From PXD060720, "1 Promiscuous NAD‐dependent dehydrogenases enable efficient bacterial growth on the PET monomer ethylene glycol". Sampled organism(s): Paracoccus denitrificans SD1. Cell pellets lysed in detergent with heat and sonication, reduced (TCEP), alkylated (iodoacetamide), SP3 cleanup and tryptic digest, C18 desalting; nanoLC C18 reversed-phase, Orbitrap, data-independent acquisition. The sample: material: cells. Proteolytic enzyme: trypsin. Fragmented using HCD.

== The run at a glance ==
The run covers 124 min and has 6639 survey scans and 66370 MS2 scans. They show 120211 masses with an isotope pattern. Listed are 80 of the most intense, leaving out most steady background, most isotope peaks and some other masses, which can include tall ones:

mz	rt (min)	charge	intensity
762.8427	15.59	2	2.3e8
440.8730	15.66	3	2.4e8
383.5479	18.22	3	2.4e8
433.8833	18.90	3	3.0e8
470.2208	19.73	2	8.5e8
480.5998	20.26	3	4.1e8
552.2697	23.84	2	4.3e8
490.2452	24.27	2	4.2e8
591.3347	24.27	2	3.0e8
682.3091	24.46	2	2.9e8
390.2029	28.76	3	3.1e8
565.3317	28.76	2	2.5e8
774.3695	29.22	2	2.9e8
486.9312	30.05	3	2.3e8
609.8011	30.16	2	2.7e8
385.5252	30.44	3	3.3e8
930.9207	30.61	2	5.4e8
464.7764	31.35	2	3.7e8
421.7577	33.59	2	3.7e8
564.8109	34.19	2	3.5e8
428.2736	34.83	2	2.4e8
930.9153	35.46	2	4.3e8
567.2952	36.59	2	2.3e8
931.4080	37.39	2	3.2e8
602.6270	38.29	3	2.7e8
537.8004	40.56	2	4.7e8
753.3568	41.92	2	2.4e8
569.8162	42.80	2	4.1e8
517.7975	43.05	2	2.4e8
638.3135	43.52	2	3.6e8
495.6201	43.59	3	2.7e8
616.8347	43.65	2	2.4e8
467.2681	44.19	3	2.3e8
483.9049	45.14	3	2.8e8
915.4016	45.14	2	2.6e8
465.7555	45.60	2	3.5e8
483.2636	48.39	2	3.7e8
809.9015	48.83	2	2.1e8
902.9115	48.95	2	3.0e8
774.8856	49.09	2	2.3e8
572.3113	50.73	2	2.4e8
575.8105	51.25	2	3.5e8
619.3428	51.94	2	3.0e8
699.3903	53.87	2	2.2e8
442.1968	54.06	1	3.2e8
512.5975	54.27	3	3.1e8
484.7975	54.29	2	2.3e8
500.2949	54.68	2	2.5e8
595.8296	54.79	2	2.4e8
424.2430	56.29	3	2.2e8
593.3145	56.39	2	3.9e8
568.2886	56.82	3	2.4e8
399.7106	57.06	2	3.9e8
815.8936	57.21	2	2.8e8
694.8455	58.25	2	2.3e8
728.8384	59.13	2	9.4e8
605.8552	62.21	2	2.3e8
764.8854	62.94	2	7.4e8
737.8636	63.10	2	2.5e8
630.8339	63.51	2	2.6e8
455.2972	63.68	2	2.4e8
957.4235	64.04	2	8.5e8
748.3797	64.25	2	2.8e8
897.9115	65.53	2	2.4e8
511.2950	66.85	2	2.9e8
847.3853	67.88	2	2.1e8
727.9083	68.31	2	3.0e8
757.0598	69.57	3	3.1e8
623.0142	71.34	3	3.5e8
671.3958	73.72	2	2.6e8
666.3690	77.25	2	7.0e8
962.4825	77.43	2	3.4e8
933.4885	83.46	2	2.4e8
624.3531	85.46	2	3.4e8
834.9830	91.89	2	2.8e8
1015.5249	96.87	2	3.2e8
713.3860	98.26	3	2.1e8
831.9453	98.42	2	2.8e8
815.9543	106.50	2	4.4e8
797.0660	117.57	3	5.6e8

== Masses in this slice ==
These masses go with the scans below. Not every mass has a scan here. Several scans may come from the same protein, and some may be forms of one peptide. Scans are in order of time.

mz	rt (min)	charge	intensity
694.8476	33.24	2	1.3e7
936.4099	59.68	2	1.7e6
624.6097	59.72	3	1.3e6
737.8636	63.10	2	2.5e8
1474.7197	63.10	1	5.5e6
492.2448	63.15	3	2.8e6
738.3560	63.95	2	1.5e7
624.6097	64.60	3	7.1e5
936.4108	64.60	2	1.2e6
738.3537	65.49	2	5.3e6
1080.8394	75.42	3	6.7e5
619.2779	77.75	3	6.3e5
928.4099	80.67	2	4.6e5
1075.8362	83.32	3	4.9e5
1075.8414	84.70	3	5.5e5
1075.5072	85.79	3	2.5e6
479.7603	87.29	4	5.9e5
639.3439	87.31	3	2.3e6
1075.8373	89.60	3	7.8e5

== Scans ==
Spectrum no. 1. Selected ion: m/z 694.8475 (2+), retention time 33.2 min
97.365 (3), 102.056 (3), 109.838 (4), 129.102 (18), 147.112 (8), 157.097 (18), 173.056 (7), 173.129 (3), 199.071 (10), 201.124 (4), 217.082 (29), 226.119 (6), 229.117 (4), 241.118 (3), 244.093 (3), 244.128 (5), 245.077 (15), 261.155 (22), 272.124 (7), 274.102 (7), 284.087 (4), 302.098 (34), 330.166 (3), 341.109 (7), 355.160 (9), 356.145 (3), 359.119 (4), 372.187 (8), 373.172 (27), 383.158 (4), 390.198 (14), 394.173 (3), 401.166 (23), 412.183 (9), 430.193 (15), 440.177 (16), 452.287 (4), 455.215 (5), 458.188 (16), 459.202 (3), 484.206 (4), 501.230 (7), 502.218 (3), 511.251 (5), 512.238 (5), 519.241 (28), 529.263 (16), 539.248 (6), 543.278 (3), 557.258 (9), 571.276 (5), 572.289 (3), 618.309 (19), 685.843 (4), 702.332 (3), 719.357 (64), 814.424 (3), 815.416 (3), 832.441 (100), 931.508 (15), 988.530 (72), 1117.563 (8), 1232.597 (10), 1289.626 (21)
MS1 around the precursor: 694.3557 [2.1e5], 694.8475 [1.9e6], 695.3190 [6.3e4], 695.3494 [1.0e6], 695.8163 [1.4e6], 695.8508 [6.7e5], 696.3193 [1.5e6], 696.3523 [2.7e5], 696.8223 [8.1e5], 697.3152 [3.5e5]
Sequence: VGN(deam)EGVITVEENK - 0.99
Matched peaks: 102.056: Imm-E, 129.102: a2, 147.112: y1, 157.097: b2, 173.056: internal GN(deam), 173.129: internal TV-CO, 201.124: internal TV, 217.082: internal N(deam)E-CO, 229.117: internal VE, 244.093: internal EN, 244.128: a3, 245.077: internal N(deam)E, 261.155: y2, 272.124: b3, 284.087: internal GN(deam)E-H2O, 302.098: internal GN(deam)E, 330.166: internal TVE, 359.119: internal GN(deam)EG, 372.187: y3-H2O, 373.172: y3-NH3, 383.158: b4-H2O, 390.198: y3, 401.166: b4, 430.193: a5, 440.177: b5-H2O, 458.188: b5, 501.230: y4-H2O, 502.218: y4-NH3, 519.241: y4, 529.263: a6, 539.248: b6-H2O, 557.258: b6, 618.309: y5, 685.843: parent-H2O++, 702.332: y6-NH3, 719.357: y6, 814.424: y7-H2O, 815.416: y7-NH3, 832.441: y7, 931.508: y8, 988.530: y9, 1117.563: y10, 1232.597: y11, 1289.626: y12

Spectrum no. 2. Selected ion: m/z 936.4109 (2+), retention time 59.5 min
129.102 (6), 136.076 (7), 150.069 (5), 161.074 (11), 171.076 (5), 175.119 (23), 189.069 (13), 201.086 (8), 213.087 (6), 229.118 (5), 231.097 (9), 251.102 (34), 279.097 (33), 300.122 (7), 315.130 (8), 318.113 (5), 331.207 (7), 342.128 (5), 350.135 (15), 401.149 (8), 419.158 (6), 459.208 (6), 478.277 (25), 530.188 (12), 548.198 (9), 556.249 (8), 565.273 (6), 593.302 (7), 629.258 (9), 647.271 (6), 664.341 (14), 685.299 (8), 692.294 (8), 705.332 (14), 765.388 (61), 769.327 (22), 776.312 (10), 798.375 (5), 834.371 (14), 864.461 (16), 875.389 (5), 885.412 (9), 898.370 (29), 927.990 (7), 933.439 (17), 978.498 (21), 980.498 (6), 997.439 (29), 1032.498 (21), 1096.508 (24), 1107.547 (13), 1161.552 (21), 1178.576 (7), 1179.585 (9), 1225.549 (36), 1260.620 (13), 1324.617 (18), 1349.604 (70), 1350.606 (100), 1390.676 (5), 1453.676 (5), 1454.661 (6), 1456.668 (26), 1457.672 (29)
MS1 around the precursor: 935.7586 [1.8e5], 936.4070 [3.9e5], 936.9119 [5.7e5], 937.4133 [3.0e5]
Sequence: GMETEVEVVEGM(ox)QFDR - 0.99
Matched peaks: 161.074: a2, 175.119: y1, 189.069: b2, 318.113: b3, 401.149: b4-H2O, 419.158: b4, 459.208: internal ETEV, 530.188: b5-H2O, 548.198: b5, 565.273: y4, 629.258: b6-H2O, 647.271: b6, 705.332: y6-CH4SO, 769.327: y6, 776.312: b7, 834.371: y7-CH4SO, 875.389: b8, 898.370: y7, 933.439: y8-CH4SO, 997.439: y8, 1096.508: y9, 1161.552: y10-CH4SO, 1225.549: y10, 1260.620: y11-CH4SO, 1324.617: y11, 1453.676: y12

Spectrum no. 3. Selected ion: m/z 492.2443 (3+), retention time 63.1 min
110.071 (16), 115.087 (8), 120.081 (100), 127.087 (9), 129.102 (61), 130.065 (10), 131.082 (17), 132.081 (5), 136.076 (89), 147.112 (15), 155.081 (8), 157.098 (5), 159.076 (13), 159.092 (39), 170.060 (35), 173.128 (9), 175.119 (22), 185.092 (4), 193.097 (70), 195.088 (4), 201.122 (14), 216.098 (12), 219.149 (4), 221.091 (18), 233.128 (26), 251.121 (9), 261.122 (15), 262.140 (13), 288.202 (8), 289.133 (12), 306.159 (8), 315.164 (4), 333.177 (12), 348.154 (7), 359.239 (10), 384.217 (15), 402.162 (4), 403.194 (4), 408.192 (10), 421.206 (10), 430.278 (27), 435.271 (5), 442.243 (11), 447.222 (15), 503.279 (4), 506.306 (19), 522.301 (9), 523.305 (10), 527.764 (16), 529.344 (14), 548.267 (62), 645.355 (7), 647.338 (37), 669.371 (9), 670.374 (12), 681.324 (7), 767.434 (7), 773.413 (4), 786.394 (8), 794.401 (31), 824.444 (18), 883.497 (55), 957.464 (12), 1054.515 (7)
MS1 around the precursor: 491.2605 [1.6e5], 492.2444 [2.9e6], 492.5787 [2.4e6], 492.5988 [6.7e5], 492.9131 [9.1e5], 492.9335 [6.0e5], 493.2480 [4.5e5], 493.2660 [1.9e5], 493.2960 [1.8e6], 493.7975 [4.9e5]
Sequence: GYLSPYFVTNADK - 0.99
Matched peaks: 120.081: Imm-F, 129.102: y1-H2O, 136.076: Imm-Y, 147.112: y1, 157.098: internal SP-CO, 173.128: internal LS-CO, 185.092: internal SP, 193.097: a2, 201.122: internal LS, 216.098: internal TN, 221.091: b2, 233.128: internal PY-CO, 261.122: internal PY, 262.140: y2, 315.164: y3-H2O, 333.177: y3, 348.154: internal SPY, 402.162: internal TNAD, 403.194: b4-H2O, 408.192: internal PYF, 421.206: b4, 447.222: y4, 527.764: y9++, 548.267: y5, 647.338: y6, 681.324: b6, 794.401: y7, 957.464: y8, 1054.515: y9

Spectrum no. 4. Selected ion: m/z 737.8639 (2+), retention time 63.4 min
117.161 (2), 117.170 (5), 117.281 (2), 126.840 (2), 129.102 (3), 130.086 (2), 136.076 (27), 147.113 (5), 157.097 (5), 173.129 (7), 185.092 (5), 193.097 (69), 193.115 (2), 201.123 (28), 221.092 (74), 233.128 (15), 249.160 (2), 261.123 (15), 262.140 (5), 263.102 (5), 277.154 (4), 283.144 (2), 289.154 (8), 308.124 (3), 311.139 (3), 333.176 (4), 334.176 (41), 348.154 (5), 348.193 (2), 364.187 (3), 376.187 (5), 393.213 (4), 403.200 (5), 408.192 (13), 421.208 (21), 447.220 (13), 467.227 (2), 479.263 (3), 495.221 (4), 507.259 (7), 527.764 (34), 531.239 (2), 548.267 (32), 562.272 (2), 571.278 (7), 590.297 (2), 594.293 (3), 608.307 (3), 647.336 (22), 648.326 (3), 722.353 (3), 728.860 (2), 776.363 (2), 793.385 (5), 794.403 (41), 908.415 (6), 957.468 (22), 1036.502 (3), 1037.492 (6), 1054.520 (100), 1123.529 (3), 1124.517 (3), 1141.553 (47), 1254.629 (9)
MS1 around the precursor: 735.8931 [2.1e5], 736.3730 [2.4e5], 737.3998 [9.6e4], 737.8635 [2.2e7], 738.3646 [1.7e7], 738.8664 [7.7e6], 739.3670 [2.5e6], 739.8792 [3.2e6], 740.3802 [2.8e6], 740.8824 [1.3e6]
Same neutral mass as scan 3, in a different charge state and at about the same time. The peaks in common include scan 3's y3, y4, y5, y6, y7, y8, y9 and y9++.
Sequence: GYLSPYFVTNADK - 0.99
Matched peaks: 129.102: y1-H2O, 130.086: y1-NH3, 136.076: Imm-Y, 147.113: y1, 157.097: internal SP-CO, 173.129: internal LS-CO, 185.092: internal SP, 193.097: a2, 201.123: internal LS, 221.092: b2, 233.128: internal PY-CO, 249.160: internal YL-CO, 261.123: internal PY, 262.140: y2, 277.154: internal YL, 283.144: internal YF-CO, 311.139: internal YF, 333.176: y3, 334.176: b3, 348.154: internal SPY, 348.193: internal FVT, 364.187: internal YLS, 393.213: a4, 403.200: b4-H2O, 408.192: internal PYF, 421.208: b4, 447.220: y4, 495.221: internal SPYF, 507.259: internal PYFV, 527.764: y9++, 531.239: y5-NH3, 548.267: y5, 562.272: y10-H2O++, 571.278: y10++, 608.307: internal PYFVT, 647.336: y6, 722.353: internal PYFVTN, 728.860: parent-H2O++, 794.403: y7, 957.468: y8, 1036.502: y9-H2O, 1037.492: y9-NH3, 1054.520: y9, 1124.517: y10-NH3, 1141.553: y10, 1254.629: y11

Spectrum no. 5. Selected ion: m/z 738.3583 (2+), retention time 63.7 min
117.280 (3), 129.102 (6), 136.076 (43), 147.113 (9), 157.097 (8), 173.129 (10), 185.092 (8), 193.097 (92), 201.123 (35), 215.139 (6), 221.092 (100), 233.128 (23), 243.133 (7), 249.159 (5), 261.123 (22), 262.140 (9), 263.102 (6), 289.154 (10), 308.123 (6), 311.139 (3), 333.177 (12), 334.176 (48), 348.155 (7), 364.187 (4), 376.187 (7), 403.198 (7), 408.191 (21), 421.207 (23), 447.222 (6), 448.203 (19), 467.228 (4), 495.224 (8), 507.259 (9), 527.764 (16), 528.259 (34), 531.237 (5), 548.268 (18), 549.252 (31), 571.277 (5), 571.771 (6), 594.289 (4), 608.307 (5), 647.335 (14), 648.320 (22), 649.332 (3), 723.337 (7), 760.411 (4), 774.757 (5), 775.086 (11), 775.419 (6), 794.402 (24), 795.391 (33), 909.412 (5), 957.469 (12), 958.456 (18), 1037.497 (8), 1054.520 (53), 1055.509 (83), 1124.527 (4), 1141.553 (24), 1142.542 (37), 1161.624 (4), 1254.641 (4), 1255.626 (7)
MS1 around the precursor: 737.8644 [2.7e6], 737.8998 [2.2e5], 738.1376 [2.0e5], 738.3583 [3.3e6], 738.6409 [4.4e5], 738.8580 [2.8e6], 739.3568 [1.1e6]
Against scan 4, this peptide measures about 0.99 Da heavier. Recurring here: that scan's b2, b3, b4, y1, y2 and y3. Moved by the same mass: scan 4's y4 to 448.203, y5 to 549.252, y6 to 648.320, y7 to 795.391, y8 to 958.456.
Sequence: GYLSPYFVTN(deam)ADK - 0.95
Matched peaks: 129.102: y1-H2O, 136.076: Imm-Y, 147.113: y1, 157.097: internal SP-CO, 173.129: internal LS-CO, 185.092: internal SP, 193.097: a2, 201.123: internal LS, 221.092: b2, 233.128: internal PY-CO, 261.123: internal PY, 262.140: y2, 311.139: internal YF, 333.177: y3, 334.176: b3, 348.155: internal SPY, 364.187: internal YLS, 403.198: b4-H2O, 408.191: internal PYF, 421.207: b4, 448.203: y4, 495.224: internal SPYF, 507.259: internal PYFV, 528.259: y9++, 531.237: y5-H2O, 549.252: y5, 571.771: y10++, 608.307: internal PYFVT, 648.320: y6, 723.337: internal PYFVTN(deam), 795.391: y7, 958.456: y8, 1037.497: y9-H2O, 1055.509: y9, 1124.527: y10-H2O, 1142.542: y10, 1255.626: y11

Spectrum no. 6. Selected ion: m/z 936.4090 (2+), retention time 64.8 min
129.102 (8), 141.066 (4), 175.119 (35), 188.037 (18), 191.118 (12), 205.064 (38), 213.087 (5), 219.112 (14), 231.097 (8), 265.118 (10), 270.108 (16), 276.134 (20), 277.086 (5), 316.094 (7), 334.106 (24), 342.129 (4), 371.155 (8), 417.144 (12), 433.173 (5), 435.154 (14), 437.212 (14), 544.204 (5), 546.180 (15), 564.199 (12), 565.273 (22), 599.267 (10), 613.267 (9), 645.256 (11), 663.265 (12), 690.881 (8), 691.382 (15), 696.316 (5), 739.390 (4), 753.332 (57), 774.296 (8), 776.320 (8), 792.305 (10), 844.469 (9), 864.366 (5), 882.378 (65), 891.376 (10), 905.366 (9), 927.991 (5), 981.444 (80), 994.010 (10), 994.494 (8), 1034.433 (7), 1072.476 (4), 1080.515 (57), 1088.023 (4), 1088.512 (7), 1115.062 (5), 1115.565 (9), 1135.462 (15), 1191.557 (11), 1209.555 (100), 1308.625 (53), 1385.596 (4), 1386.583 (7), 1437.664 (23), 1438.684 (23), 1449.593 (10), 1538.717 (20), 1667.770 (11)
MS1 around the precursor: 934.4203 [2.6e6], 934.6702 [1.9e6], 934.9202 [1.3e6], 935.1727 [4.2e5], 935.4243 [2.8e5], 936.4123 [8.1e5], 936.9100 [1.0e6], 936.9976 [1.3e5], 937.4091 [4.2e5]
Sequence: GM(ox)ETEVEVVEGMQFDR - 0.99
Matched peaks: 141.066: b2-CH4SO, 175.119: y1, 205.064: b2, 213.087: internal ET-H2O, 231.097: internal ET, 270.108: b3-CH4SO, 276.134: internal QF, 277.086: internal M(ox)E, 316.094: b3-H2O, 334.106: b3, 371.155: b4-CH4SO, 417.144: b4-H2O, 435.154: b4, 437.212: y3, 564.199: b5, 565.273: y4, 599.267: b6-CH4SO, 645.256: b6-H2O, 663.265: b6, 696.316: y5, 753.332: y6, 774.296: b7-H2O, 792.305: b7, 864.366: y7-H2O, 882.378: y7, 891.376: b8, 981.444: y8, 1080.515: y9, 1209.555: y10, 1308.625: y11, 1437.664: y12, 1538.717: y13, 1667.770: y14

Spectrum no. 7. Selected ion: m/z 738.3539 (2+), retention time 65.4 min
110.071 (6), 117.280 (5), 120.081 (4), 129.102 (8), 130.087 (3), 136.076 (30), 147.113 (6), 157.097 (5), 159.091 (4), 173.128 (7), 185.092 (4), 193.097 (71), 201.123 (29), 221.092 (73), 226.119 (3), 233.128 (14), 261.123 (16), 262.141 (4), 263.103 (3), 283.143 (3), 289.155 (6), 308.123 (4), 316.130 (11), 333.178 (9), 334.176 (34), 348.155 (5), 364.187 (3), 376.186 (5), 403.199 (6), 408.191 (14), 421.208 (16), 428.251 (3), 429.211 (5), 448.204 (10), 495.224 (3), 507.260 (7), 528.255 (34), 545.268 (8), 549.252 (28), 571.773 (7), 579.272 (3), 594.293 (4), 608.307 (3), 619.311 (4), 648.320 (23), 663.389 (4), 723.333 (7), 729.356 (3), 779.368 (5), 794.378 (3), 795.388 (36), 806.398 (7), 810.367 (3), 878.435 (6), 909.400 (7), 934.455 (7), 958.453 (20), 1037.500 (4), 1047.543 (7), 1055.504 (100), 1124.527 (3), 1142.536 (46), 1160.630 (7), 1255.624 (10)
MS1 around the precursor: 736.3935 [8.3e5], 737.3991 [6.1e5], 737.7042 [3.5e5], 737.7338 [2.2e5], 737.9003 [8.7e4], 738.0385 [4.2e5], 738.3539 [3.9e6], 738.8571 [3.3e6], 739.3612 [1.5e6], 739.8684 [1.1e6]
The same precursor as scan 5, but 2 min later. Recurring here: scan 5's y6, y7, y8, y9, y9++, y10, y10++ and y11.
Sequence: GYLSPYFVTN(deam)ADK - 0.99
Matched peaks: 120.081: Imm-F, 129.102: y1-H2O, 130.087: y1-NH3, 136.076: Imm-Y, 147.113: y1, 157.097: internal SP-CO, 173.128: internal LS-CO, 185.092: internal SP, 193.097: a2, 201.123: internal LS, 221.092: b2, 233.128: internal PY-CO, 261.123: internal PY, 262.141: y2, 333.178: y3, 334.176: b3, 348.155: internal SPY, 364.187: internal YLS, 403.199: b4-H2O, 408.191: internal PYF, 421.208: b4, 448.204: y4, 495.224: internal SPYF, 507.260: internal PYFV, 528.255: y9++, 549.252: y5, 571.773: y10++, 608.307: internal PYFVT, 619.311: y11-H2O++, 648.320: y6, 723.333: internal PYFVTN(deam), 729.356: parent-H2O++, 795.388: y7, 958.453: y8, 1037.500: y9-H2O, 1055.504: y9, 1124.527: y10-H2O, 1142.536: y10, 1255.624: y11

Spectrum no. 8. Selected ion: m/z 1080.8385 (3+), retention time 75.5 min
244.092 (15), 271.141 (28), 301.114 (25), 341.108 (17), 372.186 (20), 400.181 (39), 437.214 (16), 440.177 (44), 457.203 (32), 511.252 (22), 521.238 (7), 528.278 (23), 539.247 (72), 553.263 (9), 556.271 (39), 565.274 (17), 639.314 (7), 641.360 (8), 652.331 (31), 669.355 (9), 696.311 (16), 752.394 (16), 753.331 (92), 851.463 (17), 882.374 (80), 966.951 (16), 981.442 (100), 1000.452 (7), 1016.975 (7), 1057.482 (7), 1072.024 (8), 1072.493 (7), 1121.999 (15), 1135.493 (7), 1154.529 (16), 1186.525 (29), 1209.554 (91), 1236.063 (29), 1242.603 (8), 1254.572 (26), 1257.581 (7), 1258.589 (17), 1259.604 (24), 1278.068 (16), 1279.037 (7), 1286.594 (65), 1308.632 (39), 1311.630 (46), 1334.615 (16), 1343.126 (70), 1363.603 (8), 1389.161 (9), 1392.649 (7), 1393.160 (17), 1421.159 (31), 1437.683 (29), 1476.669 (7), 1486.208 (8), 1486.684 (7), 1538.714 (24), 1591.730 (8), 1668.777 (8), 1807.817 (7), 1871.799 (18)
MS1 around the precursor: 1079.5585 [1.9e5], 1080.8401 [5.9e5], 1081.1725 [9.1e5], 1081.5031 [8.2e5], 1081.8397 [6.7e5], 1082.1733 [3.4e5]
Relative to scan 6, the neutral mass is about 1368.69 Da heavier. The peaks in common include that scan's y5, y6, y7, y8, y10, y11, y12 and y13.
Sequence: VGNEGVITVEENKGM(ox)ETEVEVVEGMQFDR - 0.99
Matched peaks: 244.092: internal NE, 271.141: b3, 301.114: internal GNE, 372.186: a4, 400.181: b4, 437.214: y3, 440.177: b5-NH3, 457.203: b5, 528.278: a6, 539.247: b6-NH3, 556.271: b6, 565.274: y4, 641.360: a7, 652.331: b7-NH3, 669.355: b7, 696.311: y5, 752.394: b8-H2O, 753.331: y6, 851.463: b9-H2O, 882.374: y7, 966.951: b18++, 981.442: y8, 1000.452: y17++, 1057.482: y18++, 1072.493: b20-NH3++, 1121.999: y19++, 1154.529: y20-CH4SO++, 1186.525: y20++, 1209.554: y10, 1236.063: y21++, 1254.572: y22-CH4SO++, 1278.068: y22-NH3++, 1286.594: y22++, 1308.632: y11, 1334.615: y23-NH3++, 1343.126: y23++, 1389.161: y25-CH4SO++, 1392.649: y24++, 1393.160: y24++ iso1, 1421.159: y25++, 1437.683: y12, 1476.669: y26-H2O++, 1538.714: y13, 1807.817: y16-CH4SO, 1871.799: y16

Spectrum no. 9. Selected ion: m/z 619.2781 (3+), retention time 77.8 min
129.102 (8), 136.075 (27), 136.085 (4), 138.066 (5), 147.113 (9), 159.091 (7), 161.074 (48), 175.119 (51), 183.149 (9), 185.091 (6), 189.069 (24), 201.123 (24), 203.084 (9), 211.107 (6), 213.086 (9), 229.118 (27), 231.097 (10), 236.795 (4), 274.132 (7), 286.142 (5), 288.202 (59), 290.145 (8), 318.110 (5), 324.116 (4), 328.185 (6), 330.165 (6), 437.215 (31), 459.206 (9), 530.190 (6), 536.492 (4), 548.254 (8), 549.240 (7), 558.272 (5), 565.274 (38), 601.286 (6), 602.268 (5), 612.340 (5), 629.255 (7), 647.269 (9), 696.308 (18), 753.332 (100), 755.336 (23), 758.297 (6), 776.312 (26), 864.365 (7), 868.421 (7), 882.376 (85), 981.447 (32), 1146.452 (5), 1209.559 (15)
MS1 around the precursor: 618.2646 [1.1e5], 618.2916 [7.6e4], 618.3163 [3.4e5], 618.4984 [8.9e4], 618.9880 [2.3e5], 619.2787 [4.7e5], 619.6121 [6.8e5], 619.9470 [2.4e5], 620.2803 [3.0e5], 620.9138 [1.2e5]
Compared with scan 6, the neutral mass is about 15.99 Da lighter. Shared peaks include scan 6's y1, y3, y4, y5, y6, y7, y8 and y10. Moved by the same mass: scan 6's b2 to 189.069, b3 to 318.110, b6 to 647.269, b7 to 776.312.
Sequence: GMETEVEVVEGMQFDR - 0.99
Matched peaks: 161.074: a2, 175.119: y1, 189.069: b2, 201.123: internal EV-CO, 211.107: internal EV-H2O, 213.086: internal ET-H2O, 229.118: internal EV, 231.097: internal ET, 274.132: y4-H2O++, 290.145: y2, 318.110: b3, 328.185: internal VEV, 330.165: internal TEV, 437.215: y3, 459.206: internal ETEV, 530.190: b5-H2O, 565.274: y4, 629.255: b6-H2O, 647.269: b6, 696.308: y5, 753.332: y6, 758.297: b7-H2O, 776.312: b7, 864.365: y7-H2O, 882.376: y7, 981.447: y8, 1209.559: y10

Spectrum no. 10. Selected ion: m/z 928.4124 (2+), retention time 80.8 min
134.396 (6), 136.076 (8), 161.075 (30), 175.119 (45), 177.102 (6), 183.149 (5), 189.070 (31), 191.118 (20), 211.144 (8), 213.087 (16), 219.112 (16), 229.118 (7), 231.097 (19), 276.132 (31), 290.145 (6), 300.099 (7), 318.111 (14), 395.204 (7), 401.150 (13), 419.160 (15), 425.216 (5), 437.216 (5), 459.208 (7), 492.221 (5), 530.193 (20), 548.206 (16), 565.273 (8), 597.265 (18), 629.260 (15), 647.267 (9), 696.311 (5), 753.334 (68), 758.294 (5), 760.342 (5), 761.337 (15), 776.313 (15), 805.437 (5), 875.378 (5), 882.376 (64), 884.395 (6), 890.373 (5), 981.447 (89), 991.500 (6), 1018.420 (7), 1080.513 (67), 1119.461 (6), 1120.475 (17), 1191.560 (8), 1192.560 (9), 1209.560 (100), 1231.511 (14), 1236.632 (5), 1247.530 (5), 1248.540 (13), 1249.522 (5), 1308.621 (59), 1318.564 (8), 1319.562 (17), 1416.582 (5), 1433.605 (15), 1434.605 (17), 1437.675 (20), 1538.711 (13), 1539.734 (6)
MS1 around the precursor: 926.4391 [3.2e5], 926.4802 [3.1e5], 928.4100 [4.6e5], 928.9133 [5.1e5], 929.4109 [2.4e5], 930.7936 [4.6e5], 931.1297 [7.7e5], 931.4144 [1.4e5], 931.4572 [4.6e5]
Same neutral mass as scan 9, in a different charge state, but 3 min later. Recurring here: that scan's y2, y3, y4, y5, y6, y7, y8 and y10.
Sequence: GMETEVEVVEGMQFDR - 0.99
Matched peaks: 161.075: a2, 175.119: y1, 189.070: b2, 213.087: internal ET-H2O, 229.118: internal EV, 231.097: internal ET, 276.132: internal QF, 290.145: y2, 300.099: b3-H2O, 318.111: b3, 401.150: b4-H2O, 419.160: b4, 437.216: y3, 459.208: internal ETEV, 530.193: b5-H2O, 548.206: b5, 565.273: y4, 629.260: b6-H2O, 647.267: b6, 696.311: y5, 753.334: y6, 758.294: b7-H2O, 761.337: y13-NH3++, 776.313: b7, 875.378: b8, 882.376: y7, 981.447: y8, 1080.513: y9, 1191.560: y10-H2O, 1192.560: y10-H2O iso1, 1209.560: y10, 1308.621: y11, 1437.675: y12, 1538.711: y13

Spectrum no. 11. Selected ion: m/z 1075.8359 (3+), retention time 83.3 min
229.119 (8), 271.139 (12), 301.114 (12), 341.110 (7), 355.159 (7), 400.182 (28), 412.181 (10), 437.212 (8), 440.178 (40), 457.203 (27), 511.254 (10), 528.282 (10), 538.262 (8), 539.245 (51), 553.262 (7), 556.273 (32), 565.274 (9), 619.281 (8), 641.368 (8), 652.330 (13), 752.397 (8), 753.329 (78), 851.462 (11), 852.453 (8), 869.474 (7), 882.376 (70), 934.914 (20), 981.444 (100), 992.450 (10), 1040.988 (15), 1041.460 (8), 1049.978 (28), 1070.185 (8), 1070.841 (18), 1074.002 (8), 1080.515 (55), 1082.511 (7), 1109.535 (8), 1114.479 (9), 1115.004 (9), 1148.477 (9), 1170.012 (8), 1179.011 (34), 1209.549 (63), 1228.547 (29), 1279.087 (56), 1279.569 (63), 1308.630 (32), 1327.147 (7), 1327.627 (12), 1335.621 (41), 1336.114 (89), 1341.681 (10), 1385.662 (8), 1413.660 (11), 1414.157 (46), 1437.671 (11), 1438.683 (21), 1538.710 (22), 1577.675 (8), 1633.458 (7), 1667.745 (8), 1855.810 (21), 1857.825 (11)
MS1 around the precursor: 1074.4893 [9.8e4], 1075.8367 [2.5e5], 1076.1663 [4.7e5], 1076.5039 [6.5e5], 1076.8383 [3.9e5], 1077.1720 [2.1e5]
Relative to scan 8, this peptide measures about 15.01 Da lighter. Shared peaks include that scan's y4, y6, y7, y8, y10, y11, y12 and y13. Moved by the same mass, divided by the ion's charge: scan 8's y18++ to 1049.978, y19++ to 1114.479, y20++ to 1179.011, y21++ to 1228.547, y22++ to 1279.087.
Sequence: VGNEGVITVEEN(deam)KGMETEVEVVEGMQFDR - 0.99
Matched peaks: 229.119: internal VE, 271.139: b3, 301.114: internal GNE, 400.182: b4, 437.212: y3, 440.178: b5-NH3, 457.203: b5, 538.262: b6-H2O, 539.245: b6-NH3, 556.273: b6, 565.274: y4, 652.330: b7-NH3, 752.397: b8-H2O, 753.329: y6, 851.462: b9-H2O, 852.453: b9-NH3, 869.474: b9, 882.376: y7, 981.444: y8, 992.450: y17++, 1040.988: y18-H2O++, 1041.460: y18-NH3++, 1049.978: y18++, 1080.515: y9, 1109.535: b11-H2O, 1114.479: y19++, 1170.012: y20-H2O++, 1179.011: y20++, 1209.549: y10, 1228.547: y21++, 1279.087: y22++, 1308.630: y11, 1335.621: y23++, 1336.114: y23++ iso1, 1413.660: y25++, 1437.671: y12, 1538.710: y13, 1667.745: y14, 1855.810: y16

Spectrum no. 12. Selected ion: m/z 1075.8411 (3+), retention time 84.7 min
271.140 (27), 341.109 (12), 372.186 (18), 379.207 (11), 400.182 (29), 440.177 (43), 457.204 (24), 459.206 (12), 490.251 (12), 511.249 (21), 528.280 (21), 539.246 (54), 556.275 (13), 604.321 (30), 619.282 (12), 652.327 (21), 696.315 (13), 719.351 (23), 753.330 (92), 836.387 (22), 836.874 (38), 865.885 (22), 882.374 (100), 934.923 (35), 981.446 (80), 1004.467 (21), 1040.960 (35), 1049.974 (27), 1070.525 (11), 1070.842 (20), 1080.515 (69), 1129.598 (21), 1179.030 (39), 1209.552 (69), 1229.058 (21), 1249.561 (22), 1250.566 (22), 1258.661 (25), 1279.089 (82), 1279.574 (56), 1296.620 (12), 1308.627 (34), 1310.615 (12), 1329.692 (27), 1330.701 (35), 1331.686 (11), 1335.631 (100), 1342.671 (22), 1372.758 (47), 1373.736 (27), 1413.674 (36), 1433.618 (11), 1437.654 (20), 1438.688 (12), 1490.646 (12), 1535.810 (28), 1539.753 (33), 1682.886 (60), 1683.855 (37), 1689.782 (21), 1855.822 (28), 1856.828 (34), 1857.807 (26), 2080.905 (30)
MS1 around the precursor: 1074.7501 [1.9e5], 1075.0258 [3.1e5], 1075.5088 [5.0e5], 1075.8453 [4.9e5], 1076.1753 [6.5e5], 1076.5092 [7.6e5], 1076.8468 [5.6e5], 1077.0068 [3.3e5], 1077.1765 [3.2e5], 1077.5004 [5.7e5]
The same precursor as scan 11. Shared peaks include scan 11's y11, y12, y16, y18++, y20++, y22++, y23++ and y25++.
Sequence: VGNEGVITVEEN(deam)KGMETEVEVVEGMQFDR - 0.85
Matched peaks: 271.140: b3, 372.186: a4, 400.182: b4, 440.177: b5-NH3, 457.204: b5, 459.206: internal TVEE, 528.280: a6, 539.246: b6-NH3, 556.275: b6, 652.327: b7-NH3, 696.315: y5, 719.351: y12++, 753.330: y6, 882.374: y7, 981.446: y8, 1040.960: y18-H2O++, 1049.974: y18++, 1080.515: y9, 1179.030: y20++, 1209.552: y10, 1279.089: y22++, 1308.627: y11, 1335.631: y23++, 1413.674: y25++, 1437.654: y12, 1855.822: y16, 1856.828: y16 iso1, 2080.905: y18-H2O

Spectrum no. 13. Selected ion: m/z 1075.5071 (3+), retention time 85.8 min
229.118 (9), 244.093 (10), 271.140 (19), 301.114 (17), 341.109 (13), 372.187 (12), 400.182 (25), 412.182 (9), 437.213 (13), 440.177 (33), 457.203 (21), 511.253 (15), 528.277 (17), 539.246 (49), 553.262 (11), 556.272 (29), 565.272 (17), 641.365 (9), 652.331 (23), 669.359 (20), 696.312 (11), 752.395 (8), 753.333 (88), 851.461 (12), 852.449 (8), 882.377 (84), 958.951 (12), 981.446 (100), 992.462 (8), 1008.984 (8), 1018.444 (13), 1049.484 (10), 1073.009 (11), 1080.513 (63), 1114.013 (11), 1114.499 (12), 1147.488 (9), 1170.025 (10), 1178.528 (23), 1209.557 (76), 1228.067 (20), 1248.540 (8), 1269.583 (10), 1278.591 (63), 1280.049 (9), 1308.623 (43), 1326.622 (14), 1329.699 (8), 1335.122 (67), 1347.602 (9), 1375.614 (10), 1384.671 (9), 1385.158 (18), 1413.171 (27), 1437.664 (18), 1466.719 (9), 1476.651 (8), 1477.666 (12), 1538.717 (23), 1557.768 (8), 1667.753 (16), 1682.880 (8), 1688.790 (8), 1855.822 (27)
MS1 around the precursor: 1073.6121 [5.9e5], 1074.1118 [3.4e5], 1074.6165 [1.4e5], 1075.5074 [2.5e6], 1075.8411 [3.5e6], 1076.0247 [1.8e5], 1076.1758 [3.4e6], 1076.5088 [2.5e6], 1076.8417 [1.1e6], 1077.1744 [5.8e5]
Compared with scan 11, this peptide measures about 0.99 Da lighter. The peaks in common include scan 11's y9, y10, y11, y12, y13, y14, y16 and y17++. Moved by the same mass, divided by the ion's charge: that scan's y18++ to 1049.484, y20++ to 1178.528, y21++ to 1228.067, y22++ to 1278.591, y23++ to 1335.122.
Sequence: VGNEGVITVEENKGMETEVEVVEGMQFDR - 0.99
Matched peaks: 229.118: internal VE, 244.093: internal NE, 271.140: b3, 301.114: internal GNE, 372.187: a4, 400.182: b4, 437.213: y3, 440.177: b5-NH3, 457.203: b5, 528.277: a6, 539.246: b6-NH3, 556.272: b6, 565.272: y4, 641.365: a7, 652.331: b7-NH3, 669.359: b7, 696.312: y5, 752.395: b8-H2O, 753.333: y6, 851.461: b9-H2O, 852.449: b9-NH3, 882.377: y7, 958.951: b18++, 981.446: y8, 992.462: y17++, 1049.484: y18++, 1073.009: b20++, 1080.513: y9, 1114.013: y19++, 1170.025: y20-NH3++, 1178.528: y20++, 1209.557: y10, 1228.067: y21++, 1269.583: y22-H2O++, 1278.591: y22++, 1308.623: y11, 1326.622: y23-NH3++, 1335.122: y23++, 1384.671: y24++, 1413.171: y25++, 1437.664: y12, 1538.717: y13, 1557.768: b15, 1667.753: y14, 1855.822: y16

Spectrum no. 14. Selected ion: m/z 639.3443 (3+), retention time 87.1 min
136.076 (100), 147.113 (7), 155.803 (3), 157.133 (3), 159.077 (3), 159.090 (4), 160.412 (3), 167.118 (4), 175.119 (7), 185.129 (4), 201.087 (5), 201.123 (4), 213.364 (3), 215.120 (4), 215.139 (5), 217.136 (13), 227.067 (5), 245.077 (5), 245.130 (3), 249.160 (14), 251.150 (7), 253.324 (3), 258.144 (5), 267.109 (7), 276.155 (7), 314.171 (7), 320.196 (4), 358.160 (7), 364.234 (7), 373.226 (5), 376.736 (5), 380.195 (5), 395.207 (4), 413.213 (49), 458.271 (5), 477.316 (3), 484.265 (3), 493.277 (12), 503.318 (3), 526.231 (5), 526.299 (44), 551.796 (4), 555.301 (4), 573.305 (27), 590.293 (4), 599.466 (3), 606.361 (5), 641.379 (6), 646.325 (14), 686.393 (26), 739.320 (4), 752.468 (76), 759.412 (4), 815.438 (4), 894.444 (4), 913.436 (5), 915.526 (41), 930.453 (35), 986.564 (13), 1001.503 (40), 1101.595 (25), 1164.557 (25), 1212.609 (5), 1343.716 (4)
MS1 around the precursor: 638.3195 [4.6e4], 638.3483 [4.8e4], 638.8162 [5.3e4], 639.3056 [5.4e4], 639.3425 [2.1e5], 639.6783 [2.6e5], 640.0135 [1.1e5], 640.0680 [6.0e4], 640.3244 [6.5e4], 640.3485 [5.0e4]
Sequence: KMIAELEDAYILLHEK - 0.99
Matched peaks: 136.076: Imm-Y, 147.113: y1, 157.133: internal IA-CO, 185.129: internal IA, 201.087: internal AE, 217.136: internal MI-CO, 227.067: internal ED-H2O, 245.077: internal ED, 245.130: internal MI, 251.150: internal LH, 258.144: y2-H2O, 267.109: internal HE, 276.155: y2, 314.171: internal IAE, 320.196: y5++, 358.160: internal LED, 364.234: internal LLH, 373.226: b3, 376.736: y6++, 380.195: internal LHE, 395.207: y3-H2O, 413.213: y3, 458.271: y7++, 477.316: internal ILLH, 493.277: internal LLHE, 503.318: internal YILL, 526.299: y4, 555.301: b5-H2O, 573.305: b5, 686.393: b6, 752.468: y6, 815.438: b7, 913.436: b8-NH3, 915.526: y7, 930.453: b8, 986.564: y8, 1001.503: b9, 1101.595: y9, 1164.557: b10, 1212.609: y10-H2O, 1343.716: y11

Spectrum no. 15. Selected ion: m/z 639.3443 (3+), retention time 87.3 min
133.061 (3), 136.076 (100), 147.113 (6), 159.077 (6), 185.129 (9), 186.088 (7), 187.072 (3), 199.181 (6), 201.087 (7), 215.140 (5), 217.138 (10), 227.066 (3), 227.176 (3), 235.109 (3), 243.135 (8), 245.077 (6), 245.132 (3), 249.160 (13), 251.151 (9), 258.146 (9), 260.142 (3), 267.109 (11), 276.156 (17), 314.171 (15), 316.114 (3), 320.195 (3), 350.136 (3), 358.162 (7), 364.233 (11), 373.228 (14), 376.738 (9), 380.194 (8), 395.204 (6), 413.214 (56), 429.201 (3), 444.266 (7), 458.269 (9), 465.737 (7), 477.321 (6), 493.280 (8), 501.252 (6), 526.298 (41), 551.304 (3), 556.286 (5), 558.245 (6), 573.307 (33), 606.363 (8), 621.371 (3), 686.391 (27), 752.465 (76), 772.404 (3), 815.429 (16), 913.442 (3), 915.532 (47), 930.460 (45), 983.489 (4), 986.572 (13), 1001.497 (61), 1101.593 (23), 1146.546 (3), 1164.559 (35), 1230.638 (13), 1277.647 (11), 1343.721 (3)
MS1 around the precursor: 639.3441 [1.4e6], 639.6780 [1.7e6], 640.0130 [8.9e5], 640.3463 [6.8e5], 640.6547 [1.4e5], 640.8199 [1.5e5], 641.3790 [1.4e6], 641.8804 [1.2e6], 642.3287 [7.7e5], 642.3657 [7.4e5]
The same precursor as scan 14 and at about the same time. Recurring here: that scan's y5++, y6, y6++, y7, y7++, y8, y9 and y11.
Sequence: KMIAELEDAYILLHEK - 0.99
Matched peaks: 136.076: Imm-Y, 147.113: y1, 159.077: internal DA-CO, 185.129: internal IA, 187.072: internal DA, 199.181: internal IL-CO, 201.087: internal AE, 215.140: internal EL-CO, 217.138: internal MI-CO, 227.066: internal ED-H2O, 227.176: internal IL, 235.109: internal AY, 243.135: internal EL, 245.077: internal ED, 245.132: internal MI, 251.151: internal LH, 258.146: y2-H2O, 260.142: b2, 267.109: internal HE, 276.156: y2, 314.171: internal IAE, 316.114: internal EDA, 320.195: y5++, 350.136: internal DAY, 358.162: internal LED, 364.233: internal LLH, 373.228: b3, 376.738: y6++, 380.194: internal LHE, 395.204: y3-H2O, 413.214: y3, 429.201: internal LEDA, 444.266: b4, 458.269: y7++, 465.737: b8++, 477.321: internal ILLH, 493.280: internal LLHE, 501.252: b9++, 526.298: y4, 551.304: y9++, 556.286: b5-NH3, 573.307: b5, 621.371: y5-H2O, 686.391: b6, 752.465: y6, 772.404: y13++, 815.429: b7, 913.442: b8-NH3, 915.532: y7, 930.460: b8, 983.489: b9-H2O, 986.572: y8, 1001.497: b9, 1101.593: y9, 1146.546: b10-H2O, 1164.559: b10, 1230.638: y10, 1277.647: b11, 1343.721: y11

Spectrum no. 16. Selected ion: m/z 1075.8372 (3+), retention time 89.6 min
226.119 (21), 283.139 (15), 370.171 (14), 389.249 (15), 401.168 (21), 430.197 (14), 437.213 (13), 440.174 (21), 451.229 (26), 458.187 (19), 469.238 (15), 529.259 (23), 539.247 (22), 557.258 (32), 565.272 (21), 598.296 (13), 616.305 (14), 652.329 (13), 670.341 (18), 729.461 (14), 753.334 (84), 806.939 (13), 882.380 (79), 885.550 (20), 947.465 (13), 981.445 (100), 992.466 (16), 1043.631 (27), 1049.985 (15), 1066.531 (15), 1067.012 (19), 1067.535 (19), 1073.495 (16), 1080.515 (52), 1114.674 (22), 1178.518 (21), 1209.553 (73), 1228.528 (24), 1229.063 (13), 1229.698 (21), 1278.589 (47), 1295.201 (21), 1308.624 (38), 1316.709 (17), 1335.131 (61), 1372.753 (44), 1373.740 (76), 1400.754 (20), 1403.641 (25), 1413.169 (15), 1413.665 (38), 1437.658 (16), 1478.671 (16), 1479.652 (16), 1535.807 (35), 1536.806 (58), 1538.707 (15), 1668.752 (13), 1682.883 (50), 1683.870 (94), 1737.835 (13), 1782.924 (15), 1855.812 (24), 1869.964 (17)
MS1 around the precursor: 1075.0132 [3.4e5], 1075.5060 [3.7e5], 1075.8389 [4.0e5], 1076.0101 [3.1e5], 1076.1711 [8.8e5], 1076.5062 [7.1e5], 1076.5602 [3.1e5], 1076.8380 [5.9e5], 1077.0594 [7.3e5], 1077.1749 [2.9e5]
Same precursor as scan 11, but 6 min later. A modification may sit on another residue here, which would move the fragments between the two sites. Shared peaks include that scan's y8, y9, y10, y11, y12, y13, y16 and y17++.
Sequence: VGN(deam)EGVITVEENKGMETEVEVVEGMQFDR - 0.90
Matched peaks: 283.139: y4++, 401.168: b4, 437.213: y3, 440.174: b5-H2O, 458.187: b5, 529.259: a6, 539.247: b6-H2O, 557.258: b6, 565.272: y4, 652.329: b7-H2O, 670.341: b7, 753.334: y6, 882.380: y7, 981.445: y8, 992.466: y17++, 1073.495: b20++, 1080.515: y9, 1178.518: y20++, 1209.553: y10, 1278.589: y22++, 1308.624: y11, 1335.131: y23++, 1413.169: y25++, 1413.665: y25++ iso1, 1437.658: y12, 1538.707: y13, 1855.812: y16

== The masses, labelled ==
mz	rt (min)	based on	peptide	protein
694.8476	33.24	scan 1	VGN(deam)EGVITVEENK	groEL1
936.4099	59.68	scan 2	GMETEVEVVEGM(ox)QFDR	groEL1
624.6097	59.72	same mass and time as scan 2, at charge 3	GMETEVEVVEGM(ox)QFDR	groEL1
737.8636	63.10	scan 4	GYLSPYFVTNADK	groEL1
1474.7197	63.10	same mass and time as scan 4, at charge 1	GYLSPYFVTNADK	groEL1
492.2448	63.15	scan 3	GYLSPYFVTNADK	groEL1
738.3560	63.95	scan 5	GYLSPYFVTN(deam)ADK	groEL1
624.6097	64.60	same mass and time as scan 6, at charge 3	GM(ox)ETEVEVVEGMQFDR	groEL1
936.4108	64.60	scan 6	GM(ox)ETEVEVVEGMQFDR	groEL1
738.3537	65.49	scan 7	GYLSPYFVTN(deam)ADK	groEL1
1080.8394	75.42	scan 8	VGNEGVITVEENKGM(ox)ETEVEVVEGMQFDR	groEL1
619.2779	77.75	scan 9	GMETEVEVVEGMQFDR	groEL1
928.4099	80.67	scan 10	GMETEVEVVEGMQFDR	groEL1
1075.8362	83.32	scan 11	VGNEGVITVEEN(deam)KGMETEVEVVEGMQFDR	groEL1
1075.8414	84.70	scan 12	VGNEGVITVEEN(deam)KGMETEVEVVEGMQFDR	groEL1
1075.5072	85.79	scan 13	VGNEGVITVEENKGMETEVEVVEGMQFDR	groEL1
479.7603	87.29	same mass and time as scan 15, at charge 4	KMIAELEDAYILLHEK	groEL1
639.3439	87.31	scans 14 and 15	KMIAELEDAYILLHEK	groEL1
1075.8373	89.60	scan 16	VGN(deam)EGVITVEENKGMETEVEVVEGMQFDR	groEL1

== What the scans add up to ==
- Scans 1, 2, 3, 4, 5, 6, 7, 8, 9, 10, 11, 12, 13, 14, 15 and 16: 5 peptides of Chaperonin GroEL (groEL1, A1B877). These scans cover residues 169-225 of its 545 residues.